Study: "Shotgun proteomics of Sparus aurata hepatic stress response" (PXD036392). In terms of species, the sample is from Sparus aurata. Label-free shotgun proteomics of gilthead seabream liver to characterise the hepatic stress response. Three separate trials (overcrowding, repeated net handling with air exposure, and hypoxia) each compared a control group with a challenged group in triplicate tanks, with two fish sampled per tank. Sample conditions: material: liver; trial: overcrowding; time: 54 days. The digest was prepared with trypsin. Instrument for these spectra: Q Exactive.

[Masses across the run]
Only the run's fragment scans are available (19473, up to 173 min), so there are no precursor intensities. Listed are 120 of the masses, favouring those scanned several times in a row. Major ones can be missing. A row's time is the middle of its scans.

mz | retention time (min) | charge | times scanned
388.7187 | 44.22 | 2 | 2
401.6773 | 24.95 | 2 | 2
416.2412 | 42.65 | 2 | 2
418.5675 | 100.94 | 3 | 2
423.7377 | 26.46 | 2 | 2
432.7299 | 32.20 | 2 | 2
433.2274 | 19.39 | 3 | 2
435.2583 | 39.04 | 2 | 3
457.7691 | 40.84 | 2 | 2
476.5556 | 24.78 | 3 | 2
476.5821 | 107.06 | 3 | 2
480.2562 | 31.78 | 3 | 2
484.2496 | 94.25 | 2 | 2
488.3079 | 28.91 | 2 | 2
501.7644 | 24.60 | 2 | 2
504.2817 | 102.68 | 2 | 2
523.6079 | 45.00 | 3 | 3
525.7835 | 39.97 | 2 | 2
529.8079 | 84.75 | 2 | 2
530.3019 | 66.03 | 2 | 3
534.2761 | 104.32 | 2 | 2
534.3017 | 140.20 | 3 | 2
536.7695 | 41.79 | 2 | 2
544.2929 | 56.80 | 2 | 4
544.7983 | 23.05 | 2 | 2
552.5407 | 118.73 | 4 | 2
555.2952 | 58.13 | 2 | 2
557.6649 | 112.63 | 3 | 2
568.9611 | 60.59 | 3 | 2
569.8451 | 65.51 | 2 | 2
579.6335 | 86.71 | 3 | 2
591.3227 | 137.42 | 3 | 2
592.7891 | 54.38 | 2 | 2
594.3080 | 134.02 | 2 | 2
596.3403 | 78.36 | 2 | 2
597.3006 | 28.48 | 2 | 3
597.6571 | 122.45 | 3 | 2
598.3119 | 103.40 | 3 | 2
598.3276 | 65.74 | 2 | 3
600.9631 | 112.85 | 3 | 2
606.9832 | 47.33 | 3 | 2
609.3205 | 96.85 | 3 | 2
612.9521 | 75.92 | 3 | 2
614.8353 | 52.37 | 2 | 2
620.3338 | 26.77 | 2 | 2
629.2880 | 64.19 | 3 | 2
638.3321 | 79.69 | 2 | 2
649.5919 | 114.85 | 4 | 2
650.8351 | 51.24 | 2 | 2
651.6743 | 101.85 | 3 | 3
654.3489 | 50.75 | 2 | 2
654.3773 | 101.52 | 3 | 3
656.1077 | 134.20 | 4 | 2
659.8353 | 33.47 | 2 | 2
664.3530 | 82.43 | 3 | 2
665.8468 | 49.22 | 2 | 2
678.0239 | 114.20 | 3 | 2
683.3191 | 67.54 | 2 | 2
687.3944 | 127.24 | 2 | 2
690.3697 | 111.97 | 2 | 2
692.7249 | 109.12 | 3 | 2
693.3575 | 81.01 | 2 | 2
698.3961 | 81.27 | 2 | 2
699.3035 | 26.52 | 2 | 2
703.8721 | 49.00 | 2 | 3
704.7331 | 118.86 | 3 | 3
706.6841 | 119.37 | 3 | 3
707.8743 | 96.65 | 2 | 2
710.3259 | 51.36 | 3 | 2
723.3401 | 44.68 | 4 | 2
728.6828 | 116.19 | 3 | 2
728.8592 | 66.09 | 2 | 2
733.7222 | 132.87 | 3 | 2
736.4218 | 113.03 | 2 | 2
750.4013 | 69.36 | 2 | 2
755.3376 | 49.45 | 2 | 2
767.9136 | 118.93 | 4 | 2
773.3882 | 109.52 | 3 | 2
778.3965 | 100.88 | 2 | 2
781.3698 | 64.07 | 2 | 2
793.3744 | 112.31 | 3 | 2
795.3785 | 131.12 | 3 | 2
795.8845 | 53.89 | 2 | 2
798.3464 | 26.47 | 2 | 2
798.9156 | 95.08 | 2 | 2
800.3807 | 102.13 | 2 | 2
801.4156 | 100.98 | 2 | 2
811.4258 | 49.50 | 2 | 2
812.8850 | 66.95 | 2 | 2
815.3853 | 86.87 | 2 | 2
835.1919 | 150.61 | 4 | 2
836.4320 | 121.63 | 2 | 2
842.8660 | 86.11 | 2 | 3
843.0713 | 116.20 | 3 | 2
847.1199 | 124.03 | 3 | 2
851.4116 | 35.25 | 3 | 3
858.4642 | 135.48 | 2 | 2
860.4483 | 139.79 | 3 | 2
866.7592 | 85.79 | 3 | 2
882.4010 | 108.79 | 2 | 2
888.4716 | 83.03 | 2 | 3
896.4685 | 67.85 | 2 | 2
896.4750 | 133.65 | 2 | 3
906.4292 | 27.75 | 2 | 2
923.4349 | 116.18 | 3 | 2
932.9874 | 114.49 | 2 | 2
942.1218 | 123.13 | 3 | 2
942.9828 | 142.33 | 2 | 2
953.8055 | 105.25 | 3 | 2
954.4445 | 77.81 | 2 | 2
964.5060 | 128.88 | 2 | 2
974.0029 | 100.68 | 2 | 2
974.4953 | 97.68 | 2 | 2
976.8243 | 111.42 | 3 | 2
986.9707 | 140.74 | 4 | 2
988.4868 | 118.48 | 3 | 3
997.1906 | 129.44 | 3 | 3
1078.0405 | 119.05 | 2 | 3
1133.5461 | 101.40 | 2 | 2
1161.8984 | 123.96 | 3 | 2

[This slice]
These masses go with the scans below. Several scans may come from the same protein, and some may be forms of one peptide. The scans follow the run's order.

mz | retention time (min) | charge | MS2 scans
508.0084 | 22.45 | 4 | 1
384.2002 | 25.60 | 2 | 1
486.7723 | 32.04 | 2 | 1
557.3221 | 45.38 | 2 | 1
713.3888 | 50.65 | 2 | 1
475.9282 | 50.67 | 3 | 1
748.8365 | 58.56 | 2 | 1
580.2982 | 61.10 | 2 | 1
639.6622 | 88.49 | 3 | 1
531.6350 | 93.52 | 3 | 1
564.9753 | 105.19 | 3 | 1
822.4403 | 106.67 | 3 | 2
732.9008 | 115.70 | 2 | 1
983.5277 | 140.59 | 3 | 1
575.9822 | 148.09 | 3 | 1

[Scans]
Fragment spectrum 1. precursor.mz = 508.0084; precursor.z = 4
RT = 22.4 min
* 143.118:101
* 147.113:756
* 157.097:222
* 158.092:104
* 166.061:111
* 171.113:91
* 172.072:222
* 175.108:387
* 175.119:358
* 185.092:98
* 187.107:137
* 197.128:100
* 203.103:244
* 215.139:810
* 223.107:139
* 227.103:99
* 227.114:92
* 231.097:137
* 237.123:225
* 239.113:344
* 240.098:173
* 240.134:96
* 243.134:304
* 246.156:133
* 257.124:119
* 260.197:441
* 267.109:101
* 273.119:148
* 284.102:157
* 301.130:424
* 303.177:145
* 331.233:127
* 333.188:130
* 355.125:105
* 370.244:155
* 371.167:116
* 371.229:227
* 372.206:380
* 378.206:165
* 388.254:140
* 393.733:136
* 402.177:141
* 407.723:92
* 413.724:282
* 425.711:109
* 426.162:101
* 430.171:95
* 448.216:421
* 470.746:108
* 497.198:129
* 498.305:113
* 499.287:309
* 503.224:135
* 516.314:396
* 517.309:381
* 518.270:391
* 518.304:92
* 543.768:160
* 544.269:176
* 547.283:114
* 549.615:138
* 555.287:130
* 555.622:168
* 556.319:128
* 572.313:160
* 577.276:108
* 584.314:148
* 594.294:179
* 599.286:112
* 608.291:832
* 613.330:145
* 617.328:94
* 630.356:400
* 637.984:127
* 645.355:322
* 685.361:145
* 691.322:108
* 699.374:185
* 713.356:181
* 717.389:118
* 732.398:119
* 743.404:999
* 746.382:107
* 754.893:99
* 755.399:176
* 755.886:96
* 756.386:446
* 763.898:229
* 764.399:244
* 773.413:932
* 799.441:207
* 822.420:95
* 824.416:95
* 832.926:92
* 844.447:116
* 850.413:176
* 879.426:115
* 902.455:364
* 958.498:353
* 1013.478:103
Fragment assignments:
m/z 147.113: y1 +K
m/z 260.197: y2 +L
m/z 388.254: y3 +Q
m/z 516.314: y4 +Q
m/z 630.356: y5 +N
m/z 717.389: y6 +S
m/z 407.723: y7++ +P
m/z 699.374: y12++
m/z 763.898: y13++ +E
m/z 555.287: y14+++ +H
m/z 203.103: b2 +TT
m/z 503.224: b4 +YH
m/z 543.768: b9++
m/z 608.291: b10++ +E
m/z 370.244: y3-H2O
m/z 371.229: y3-NH3
m/z 498.305: y4-H2O
m/z 499.287: y4-NH3
m/z 613.330: y5-NH3
m/z 754.893: y13-H2O++
m/z 185.092: b2-H2O
m/z 599.286: b10-H2O++
m/z 691.322: b12-H2O++
m/z 175.108: a2
m/z 371.167: int NQQ
m/z 402.177: int TYH
m/z 430.171: int YHE
m/z 544.269: b9++ isotope
m/z 555.622: y14+++ isotope
m/z 755.399: y13-H2O++ isotope
m/z 764.399: y13++ isotope
Top hit: TTYHEGLRQEPSNQQLK
Confidence: very strong
From: Stress-induced-phosphoprotein 1 (STIP1, A0A671U2K8)

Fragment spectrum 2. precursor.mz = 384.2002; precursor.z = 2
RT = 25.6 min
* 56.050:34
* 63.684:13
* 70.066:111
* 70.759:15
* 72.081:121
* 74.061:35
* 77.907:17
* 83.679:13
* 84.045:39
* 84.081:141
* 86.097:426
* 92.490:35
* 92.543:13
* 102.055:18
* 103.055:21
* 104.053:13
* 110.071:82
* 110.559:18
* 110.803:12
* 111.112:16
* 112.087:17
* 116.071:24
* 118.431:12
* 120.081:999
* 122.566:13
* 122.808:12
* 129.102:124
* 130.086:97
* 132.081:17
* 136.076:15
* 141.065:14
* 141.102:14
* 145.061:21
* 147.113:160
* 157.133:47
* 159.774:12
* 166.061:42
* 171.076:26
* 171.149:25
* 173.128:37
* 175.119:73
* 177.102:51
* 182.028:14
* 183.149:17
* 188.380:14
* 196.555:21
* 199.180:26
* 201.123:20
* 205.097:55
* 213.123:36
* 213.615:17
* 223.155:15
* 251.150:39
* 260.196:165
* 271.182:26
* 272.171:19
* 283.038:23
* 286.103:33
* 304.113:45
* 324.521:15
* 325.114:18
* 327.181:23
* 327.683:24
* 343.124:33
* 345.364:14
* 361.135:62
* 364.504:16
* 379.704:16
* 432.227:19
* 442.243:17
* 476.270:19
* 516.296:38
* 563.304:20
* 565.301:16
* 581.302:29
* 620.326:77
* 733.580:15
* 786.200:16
Fragment assignments:
m/z 147.113: y1 +K
m/z 260.196: y2 +I
m/z 476.270: y4 +TD
m/z 563.304: y5 +S
m/z 620.326: y6 +G
m/z 205.097: b2 +FG
m/z 129.102: y1-H2O
m/z 130.086: y1-NH3
m/z 177.102: a2
m/z 145.061: int GS
m/z 286.103: int STD-H2O
m/z 304.113: int STD
m/z 361.135: int GSTD
m/z 74.061: T immonium
m/z 84.081: K-NH3 immonium
m/z 86.097: L/I immonium
m/z 120.081: F immonium
Top hit: FGSTDIK
Confidence: strong
From: Microsomal triglyceride transfer protein (MTTP, A0A671WSY9)

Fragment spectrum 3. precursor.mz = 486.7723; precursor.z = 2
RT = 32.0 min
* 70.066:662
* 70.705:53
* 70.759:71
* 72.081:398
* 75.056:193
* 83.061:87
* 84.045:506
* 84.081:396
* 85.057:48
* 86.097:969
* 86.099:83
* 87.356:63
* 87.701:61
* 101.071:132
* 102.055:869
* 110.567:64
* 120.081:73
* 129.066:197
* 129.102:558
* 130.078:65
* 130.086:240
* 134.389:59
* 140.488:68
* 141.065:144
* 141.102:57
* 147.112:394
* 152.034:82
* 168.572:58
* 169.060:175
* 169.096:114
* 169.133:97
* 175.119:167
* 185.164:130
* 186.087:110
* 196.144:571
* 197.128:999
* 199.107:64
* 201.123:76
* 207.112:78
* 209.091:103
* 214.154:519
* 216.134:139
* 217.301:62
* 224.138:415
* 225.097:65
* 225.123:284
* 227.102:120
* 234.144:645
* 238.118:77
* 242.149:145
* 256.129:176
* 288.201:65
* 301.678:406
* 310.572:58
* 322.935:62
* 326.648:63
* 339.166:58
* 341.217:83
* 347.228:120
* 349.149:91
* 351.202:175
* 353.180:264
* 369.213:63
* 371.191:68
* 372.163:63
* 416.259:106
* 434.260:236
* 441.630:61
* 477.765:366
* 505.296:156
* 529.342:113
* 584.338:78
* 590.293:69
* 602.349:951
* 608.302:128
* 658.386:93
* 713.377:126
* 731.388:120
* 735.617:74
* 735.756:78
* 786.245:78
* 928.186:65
Fragment assignments:
m/z 147.112: y1 +K
m/z 234.144: y2 +S
m/z 347.228: y3 +L
m/z 434.260: y4 +S
m/z 505.296: y5 +A
m/z 602.349: y6 +P
m/z 301.678: y6++
m/z 731.388: y7 +E
m/z 242.149: b2 +QL
m/z 371.191: b3 +E
m/z 129.102: y1-H2O
m/z 130.086: y1-NH3
m/z 216.134: y2-H2O
m/z 584.338: y6-H2O
m/z 713.377: y7-H2O
m/z 224.138: b2-H2O
m/z 225.123: b2-NH3
m/z 353.180: b3-H2O
m/z 608.302: b6-H2O
m/z 101.071: a1
m/z 214.154: a2
m/z 477.765: prec-H2O++
m/z 141.102: int PA-CO
m/z 169.096: int PA
m/z 199.107: int EP-CO
m/z 201.123: int SL
m/z 209.091: int EP-H2O
m/z 227.102: int EP
m/z 238.118: int PAS-H2O
m/z 256.129: int PAS
m/z 369.213: int PASL
m/z 70.066: P immonium
m/z 84.045: E-H2O immonium
m/z 84.081: K-NH3 immonium
m/z 86.097: L/I immonium
m/z 102.055: E immonium
Top hit: QLEPASLSK
Confidence: very strong
From: Microsomal triglyceride transfer protein (MTTP, A0A671WSY9)

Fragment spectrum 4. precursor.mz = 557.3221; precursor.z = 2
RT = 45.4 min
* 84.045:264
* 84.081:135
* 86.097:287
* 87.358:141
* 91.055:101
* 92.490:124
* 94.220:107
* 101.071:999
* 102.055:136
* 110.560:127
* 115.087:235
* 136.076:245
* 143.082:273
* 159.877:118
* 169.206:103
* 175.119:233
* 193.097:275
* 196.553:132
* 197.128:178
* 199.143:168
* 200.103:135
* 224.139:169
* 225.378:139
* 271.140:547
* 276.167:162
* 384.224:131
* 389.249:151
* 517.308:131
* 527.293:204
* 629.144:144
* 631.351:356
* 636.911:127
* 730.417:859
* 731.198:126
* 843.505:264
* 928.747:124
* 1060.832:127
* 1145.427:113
Fragment assignments:
m/z 175.119: y1 +R
m/z 276.167: y2 +T
m/z 389.249: y3 +L
m/z 517.308: y4 +Q
m/z 631.351: y5 +N
m/z 730.417: y6 +V
m/z 843.505: y7 +I
m/z 143.082: b2 +AA
m/z 271.140: b3 +Q
m/z 384.224: b4 +I
m/z 115.087: a2
m/z 200.103: int AQ
m/z 84.045: Q-NH3 immonium
m/z 86.097: L/I immonium
m/z 101.071: Q immonium
Top hit: AAQIVNQLTR
Confidence: very strong
From: Junction plakoglobin a (JUP, A0A671TTF4)

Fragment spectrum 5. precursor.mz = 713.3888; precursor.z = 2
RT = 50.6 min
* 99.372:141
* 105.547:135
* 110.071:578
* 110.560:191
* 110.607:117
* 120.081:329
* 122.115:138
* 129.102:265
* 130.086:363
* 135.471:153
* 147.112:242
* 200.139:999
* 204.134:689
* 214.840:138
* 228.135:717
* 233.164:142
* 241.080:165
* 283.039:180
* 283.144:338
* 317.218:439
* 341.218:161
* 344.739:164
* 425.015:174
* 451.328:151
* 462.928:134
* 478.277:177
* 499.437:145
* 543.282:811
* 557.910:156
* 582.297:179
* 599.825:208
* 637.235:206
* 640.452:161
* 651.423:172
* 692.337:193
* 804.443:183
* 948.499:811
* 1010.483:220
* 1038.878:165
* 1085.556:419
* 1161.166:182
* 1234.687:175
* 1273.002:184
Fragment assignments:
m/z 147.112: y1 +K
m/z 204.134: y2 +G
m/z 317.218: y3 +L
m/z 804.443: y8
m/z 948.499: y10 +GS
m/z 1085.556: y11 +H
m/z 543.282: y11++
m/z 599.825: y12++ +L
m/z 228.135: b2 +NI
m/z 341.218: b3 +L
m/z 478.277: b4 +H
m/z 1010.483: b10
m/z 129.102: y1-H2O
m/z 130.086: y1-NH3
m/z 200.139: a2
m/z 110.071: H immonium
Top hit: NILHGSTAESVLGK
Confidence: very strong
From: Microsomal triglyceride transfer protein (MTTP, A0A671WSY9)

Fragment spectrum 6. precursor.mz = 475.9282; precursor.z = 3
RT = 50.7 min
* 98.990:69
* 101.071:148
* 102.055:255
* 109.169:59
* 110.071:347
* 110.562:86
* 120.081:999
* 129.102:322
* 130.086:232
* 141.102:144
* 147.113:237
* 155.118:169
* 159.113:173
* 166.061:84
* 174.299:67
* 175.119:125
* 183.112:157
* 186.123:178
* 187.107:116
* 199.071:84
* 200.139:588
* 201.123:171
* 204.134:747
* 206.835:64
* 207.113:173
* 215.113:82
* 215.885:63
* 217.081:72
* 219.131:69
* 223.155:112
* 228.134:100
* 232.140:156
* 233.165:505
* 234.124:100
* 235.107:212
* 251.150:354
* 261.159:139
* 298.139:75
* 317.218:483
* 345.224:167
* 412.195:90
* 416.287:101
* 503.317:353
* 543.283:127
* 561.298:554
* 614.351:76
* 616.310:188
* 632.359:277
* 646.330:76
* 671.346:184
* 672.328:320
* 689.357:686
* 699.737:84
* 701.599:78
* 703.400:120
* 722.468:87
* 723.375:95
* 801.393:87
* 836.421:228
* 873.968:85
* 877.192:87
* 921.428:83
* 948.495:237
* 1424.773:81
Same neutral mass as scan 5, at another charge and at about the same time. The peaks in common include that scan's b2, y1, y2, y3, y10 and y11++.
Fragment assignments:
m/z 147.113: y1 +K
m/z 204.134: y2 +G
m/z 317.218: y3 +L
m/z 159.113: y3++
m/z 416.287: y4 +V
m/z 503.317: y5 +S
m/z 632.359: y6 +E
m/z 703.400: y7 +A
m/z 948.495: y10 +GST
m/z 543.283: y11++ +H
m/z 228.134: b2 +NI
m/z 723.375: b7
m/z 129.102: y1-H2O
m/z 130.086: y1-NH3
m/z 186.123: y2-H2O
m/z 187.107: y2-NH3
m/z 614.351: y6-H2O
m/z 200.139: a2
m/z 102.055: E immonium
m/z 110.071: H immonium
Top hit: NILHGSTAESVLGK
Confidence: very strong
From: Microsomal triglyceride transfer protein (MTTP, A0A671WSY9)

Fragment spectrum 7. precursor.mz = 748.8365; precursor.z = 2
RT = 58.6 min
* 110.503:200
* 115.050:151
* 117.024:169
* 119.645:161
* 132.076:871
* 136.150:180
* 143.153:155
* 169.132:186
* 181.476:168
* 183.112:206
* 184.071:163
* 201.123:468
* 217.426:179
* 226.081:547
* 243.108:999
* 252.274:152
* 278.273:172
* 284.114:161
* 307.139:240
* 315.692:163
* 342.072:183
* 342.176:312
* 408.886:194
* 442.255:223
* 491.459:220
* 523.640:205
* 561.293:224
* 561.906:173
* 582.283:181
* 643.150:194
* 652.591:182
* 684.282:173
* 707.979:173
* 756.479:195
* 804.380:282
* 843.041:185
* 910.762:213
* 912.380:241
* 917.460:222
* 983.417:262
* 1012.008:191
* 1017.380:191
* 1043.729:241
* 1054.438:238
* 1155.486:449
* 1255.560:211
Fragment assignments: nothing assigned
Top hit: unknown

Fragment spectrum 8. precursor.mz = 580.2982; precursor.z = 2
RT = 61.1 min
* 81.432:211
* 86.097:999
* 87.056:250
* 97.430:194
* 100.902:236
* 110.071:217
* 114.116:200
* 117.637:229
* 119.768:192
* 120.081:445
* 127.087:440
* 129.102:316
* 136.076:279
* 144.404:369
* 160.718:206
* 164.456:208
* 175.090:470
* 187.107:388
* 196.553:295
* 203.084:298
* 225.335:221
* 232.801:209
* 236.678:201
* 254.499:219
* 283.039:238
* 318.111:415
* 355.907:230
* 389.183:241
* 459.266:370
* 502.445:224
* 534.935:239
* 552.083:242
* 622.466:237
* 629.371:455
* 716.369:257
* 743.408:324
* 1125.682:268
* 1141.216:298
Fragment assignments:
m/z 459.266: y5
m/z 629.371: y7 +GL
m/z 743.408: y8 +N
m/z 203.084: b2 +AM
m/z 318.111: b3 +D
m/z 175.090: a2
m/z 86.097: L/I immonium
m/z 87.056: N immonium
Top hit: AMDVNGLAAAAR
Confidence: strong
From: Vacuolar proton pump subunit B (atp6v1ba, A0A671UXZ1)

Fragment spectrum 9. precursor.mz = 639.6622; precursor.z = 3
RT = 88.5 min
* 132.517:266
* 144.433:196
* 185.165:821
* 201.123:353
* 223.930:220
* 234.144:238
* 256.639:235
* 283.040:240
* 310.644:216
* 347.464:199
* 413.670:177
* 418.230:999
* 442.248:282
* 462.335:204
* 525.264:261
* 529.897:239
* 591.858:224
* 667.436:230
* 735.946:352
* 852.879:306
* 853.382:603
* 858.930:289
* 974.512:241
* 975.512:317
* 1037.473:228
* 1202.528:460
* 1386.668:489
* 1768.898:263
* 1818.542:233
Fragment assignments:
m/z 234.144: y2 +SK
m/z 418.230: y4 +PS
m/z 974.512: y8
m/z 858.930: y15++
m/z 201.123: b2 +IS
Top hit: ISSDVDVNLVWRDPSSK
Confidence: strong
From: Microsomal triglyceride transfer protein (MTTP, A0A671WSY9)

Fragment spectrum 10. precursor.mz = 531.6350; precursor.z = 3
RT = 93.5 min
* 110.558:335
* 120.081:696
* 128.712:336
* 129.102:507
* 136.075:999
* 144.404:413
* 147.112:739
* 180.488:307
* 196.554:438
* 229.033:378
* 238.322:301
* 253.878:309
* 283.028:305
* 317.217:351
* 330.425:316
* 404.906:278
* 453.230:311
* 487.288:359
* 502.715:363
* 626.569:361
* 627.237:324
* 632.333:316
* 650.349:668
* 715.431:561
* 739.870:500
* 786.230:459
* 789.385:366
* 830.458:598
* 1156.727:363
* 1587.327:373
Fragment assignments:
m/z 147.112: y1 +K
m/z 317.217: y3 +GL
m/z 715.431: y7
m/z 830.458: y8 +D
m/z 487.288: b5
m/z 650.349: b6 +Y
m/z 129.102: y1-H2O
m/z 632.333: b6-H2O
m/z 136.075: Y immonium
Top hit: KGSTIYIDDGLIGLK
Confidence: strong
From: Pyruvate kinase (PKLR, A0A671X2A5)

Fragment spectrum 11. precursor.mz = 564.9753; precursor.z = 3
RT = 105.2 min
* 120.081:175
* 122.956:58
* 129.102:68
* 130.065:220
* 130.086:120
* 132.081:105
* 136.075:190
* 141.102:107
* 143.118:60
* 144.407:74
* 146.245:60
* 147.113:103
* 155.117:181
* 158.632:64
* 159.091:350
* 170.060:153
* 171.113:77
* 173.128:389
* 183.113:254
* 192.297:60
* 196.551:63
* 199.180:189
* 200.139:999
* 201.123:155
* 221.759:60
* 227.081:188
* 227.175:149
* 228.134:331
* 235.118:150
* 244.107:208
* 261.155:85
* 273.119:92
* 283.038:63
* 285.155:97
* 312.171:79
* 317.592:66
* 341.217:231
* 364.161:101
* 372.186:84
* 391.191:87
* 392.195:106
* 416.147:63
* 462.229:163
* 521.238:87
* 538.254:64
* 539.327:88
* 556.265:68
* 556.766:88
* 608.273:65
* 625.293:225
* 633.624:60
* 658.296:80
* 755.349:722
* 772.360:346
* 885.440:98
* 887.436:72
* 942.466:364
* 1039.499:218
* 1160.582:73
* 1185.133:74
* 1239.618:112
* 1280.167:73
Fragment assignments:
m/z 147.113: y1 +K
m/z 261.155: y2 +N
m/z 392.195: y3 +M
m/z 521.238: y4 +E
m/z 658.296: y5 +H
m/z 755.349: y6 +P
m/z 1039.499: y9 +GNL
m/z 1239.618: y11 +SI
m/z 228.134: b2 +NL
m/z 341.217: b3 +L
m/z 129.102: y1-H2O
m/z 130.086: y1-NH3
m/z 200.139: a2
m/z 285.155: int IGN
m/z 364.161: int PHE
m/z 372.186: int SIGN
Top hit: NLLLSIGNLPHEMNK
Confidence: very strong
From: Microsomal triglyceride transfer protein (MTTP, A0A671WSY9)

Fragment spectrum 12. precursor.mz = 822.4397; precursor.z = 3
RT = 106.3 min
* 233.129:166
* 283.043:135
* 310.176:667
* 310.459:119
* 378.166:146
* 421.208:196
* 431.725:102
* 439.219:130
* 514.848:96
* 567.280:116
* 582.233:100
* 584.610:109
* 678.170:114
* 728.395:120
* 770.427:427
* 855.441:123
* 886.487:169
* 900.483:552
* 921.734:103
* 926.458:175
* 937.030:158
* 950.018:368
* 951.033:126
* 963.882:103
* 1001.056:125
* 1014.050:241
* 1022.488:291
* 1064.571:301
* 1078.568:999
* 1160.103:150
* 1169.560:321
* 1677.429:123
Fragment assignments:
m/z 310.176: y2 +YK
m/z 439.219: y3 +E
m/z 567.280: y4 +Q
m/z 926.458: y7 +PYV
m/z 728.395: b6
m/z 770.427: b13++
m/z 900.483: b15++ +PY
m/z 950.018: b16++ +V
m/z 1014.050: b17++ +Q
m/z 1078.568: b18++ +E
m/z 1160.103: b19++ +Y
m/z 421.208: y3-H2O
Top hit: VTERLESLREVVQPYVQEYK
Confidence: strong
From: Apolipoprotein A-I (apoa1, O42175)

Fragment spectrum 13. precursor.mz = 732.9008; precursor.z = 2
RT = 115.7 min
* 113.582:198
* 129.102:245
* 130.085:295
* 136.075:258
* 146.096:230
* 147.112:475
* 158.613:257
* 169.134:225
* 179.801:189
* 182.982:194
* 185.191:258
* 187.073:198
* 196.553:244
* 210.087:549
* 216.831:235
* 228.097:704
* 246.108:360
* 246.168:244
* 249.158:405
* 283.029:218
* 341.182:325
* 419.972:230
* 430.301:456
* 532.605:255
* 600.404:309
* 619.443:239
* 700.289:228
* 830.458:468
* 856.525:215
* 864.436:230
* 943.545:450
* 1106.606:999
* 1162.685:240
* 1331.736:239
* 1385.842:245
Fragment assignments:
m/z 147.112: y1 +K
m/z 430.301: y4 +IGL
m/z 600.404: y6 +GL
m/z 830.458: y8 +DD
m/z 943.545: y9 +I
m/z 1106.606: y10 +Y
m/z 246.108: b3 +GST
m/z 129.102: y1-H2O
m/z 130.085: y1-NH3
m/z 228.097: b3-H2O
m/z 341.182: b4-H2O
m/z 136.075: Y immonium
Top hit: GSTIYIDDGLIGLK
Confidence: very strong
From: Pyruvate kinase (PKLR, A0A671X2A5)

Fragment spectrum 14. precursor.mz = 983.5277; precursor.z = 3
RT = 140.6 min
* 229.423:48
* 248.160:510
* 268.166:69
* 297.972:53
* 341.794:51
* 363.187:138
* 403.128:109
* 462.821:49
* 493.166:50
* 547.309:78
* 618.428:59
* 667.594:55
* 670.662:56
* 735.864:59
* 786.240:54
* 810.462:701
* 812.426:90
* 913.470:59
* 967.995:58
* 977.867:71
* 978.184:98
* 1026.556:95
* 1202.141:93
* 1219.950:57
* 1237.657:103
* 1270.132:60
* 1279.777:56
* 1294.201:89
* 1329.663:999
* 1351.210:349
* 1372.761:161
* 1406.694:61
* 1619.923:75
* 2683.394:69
Fragment assignments:
m/z 248.160: y2 +TK
m/z 363.187: y3 +D
m/z 547.309: y5 +AL
m/z 1619.923: y14
m/z 810.462: y14++
m/z 812.426: b7
m/z 913.470: b8 +T
m/z 1026.556: b9 +I
m/z 1329.663: b12 +TSD
m/z 1351.210: b24++
m/z 2683.394: b24-H2O
m/z 268.166: int PVA
Top hit: NIREAVETITSDPLYYRPVAIALDTK
Confidence: strong
From: Pyruvate kinase (PKLR, A0A671X2A5)

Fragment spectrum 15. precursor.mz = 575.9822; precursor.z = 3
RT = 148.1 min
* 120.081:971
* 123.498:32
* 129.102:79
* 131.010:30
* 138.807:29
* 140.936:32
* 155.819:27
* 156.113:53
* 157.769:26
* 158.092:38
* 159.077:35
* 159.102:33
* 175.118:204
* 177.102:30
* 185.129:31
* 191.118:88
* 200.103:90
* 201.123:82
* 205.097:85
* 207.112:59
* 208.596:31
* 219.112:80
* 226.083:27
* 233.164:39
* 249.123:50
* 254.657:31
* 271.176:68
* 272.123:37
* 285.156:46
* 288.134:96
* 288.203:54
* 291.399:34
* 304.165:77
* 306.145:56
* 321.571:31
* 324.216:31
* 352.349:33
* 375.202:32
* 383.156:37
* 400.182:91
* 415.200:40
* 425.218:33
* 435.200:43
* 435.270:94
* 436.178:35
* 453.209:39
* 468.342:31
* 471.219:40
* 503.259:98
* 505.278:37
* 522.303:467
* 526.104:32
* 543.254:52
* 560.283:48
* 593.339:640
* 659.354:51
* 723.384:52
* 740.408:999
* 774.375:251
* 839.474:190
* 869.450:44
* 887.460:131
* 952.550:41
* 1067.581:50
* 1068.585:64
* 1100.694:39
Fragment assignments:
m/z 175.118: y1 +R
m/z 288.203: y2 +I
m/z 435.270: y3 +F
m/z 522.303: y4 +S
m/z 593.339: y5 +A
m/z 740.408: y6 +F
m/z 839.474: y7 +V
m/z 1067.581: y9 +DI
m/z 205.097: b2 +FG
m/z 304.165: b3 +V
m/z 375.202: b4 +A
m/z 503.259: b5 +Q
m/z 560.283: b6 +G
m/z 659.354: b7 +V
m/z 774.375: b8 +D
m/z 887.460: b9 +I
m/z 158.092: y1-NH3
m/z 271.176: y2-NH3
m/z 505.278: y4-NH3
m/z 723.384: y6-NH3
m/z 543.254: b6-NH3
m/z 869.450: b9-H2O
m/z 177.102: a2
m/z 159.077: int AS
m/z 191.118: int FA-CO
m/z 200.103: int AQ
m/z 219.112: int FA
m/z 272.123: int GVD
m/z 285.156: int QGV
m/z 288.134: int FAS-H2O
m/z 306.145: int FAS
m/z 400.182: int QGVD
m/z 453.209: int FASF
m/z 120.081: F immonium
m/z 1068.585: y9 isotope
Top hit: FGVAQGVDIVFASFIR
Confidence: very strong
From: Pyruvate kinase (PKLR, A0A671X2A5)

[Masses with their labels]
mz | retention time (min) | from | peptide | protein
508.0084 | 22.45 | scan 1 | TTYHEGLRQEPSNQQLK | STIP1
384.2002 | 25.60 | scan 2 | FGSTDIK | MTTP
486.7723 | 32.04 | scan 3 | QLEPASLSK | MTTP
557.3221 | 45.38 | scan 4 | AAQIVNQLTR | JUP
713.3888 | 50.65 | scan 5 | NILHGSTAESVLGK | MTTP
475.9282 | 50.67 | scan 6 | NILHGSTAESVLGK | MTTP
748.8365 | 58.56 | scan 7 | unknown | -
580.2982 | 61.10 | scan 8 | AMDVNGLAAAAR | atp6v1ba
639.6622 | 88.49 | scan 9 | ISSDVDVNLVWRDPSSK | MTTP
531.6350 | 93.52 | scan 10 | KGSTIYIDDGLIGLK | PKLR
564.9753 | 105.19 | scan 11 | NLLLSIGNLPHEMNK | MTTP
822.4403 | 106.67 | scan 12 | VTERLESLREVVQPYVQEYK | apoa1
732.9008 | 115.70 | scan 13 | GSTIYIDDGLIGLK | PKLR
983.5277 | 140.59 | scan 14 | NIREAVETITSDPLYYRPVAIALDTK | PKLR
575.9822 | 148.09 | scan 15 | FGVAQGVDIVFASFIR | PKLR

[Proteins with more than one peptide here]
- Scans 2, 3, 5, 6, 9 and 11: 5 peptides of Microsomal triglyceride transfer protein (MTTP, A0A671WSY9). These scans cover residues 65-81, 106-119, 320-328, 425-431 and 565-579 of its 893 residues.
- Scans 10, 13, 14 and 15: 4 peptides of Pyruvate kinase (PKLR, A0A671X2A5). These scans cover residues 137-162, 217-231 and 279-294 of its 579 residues.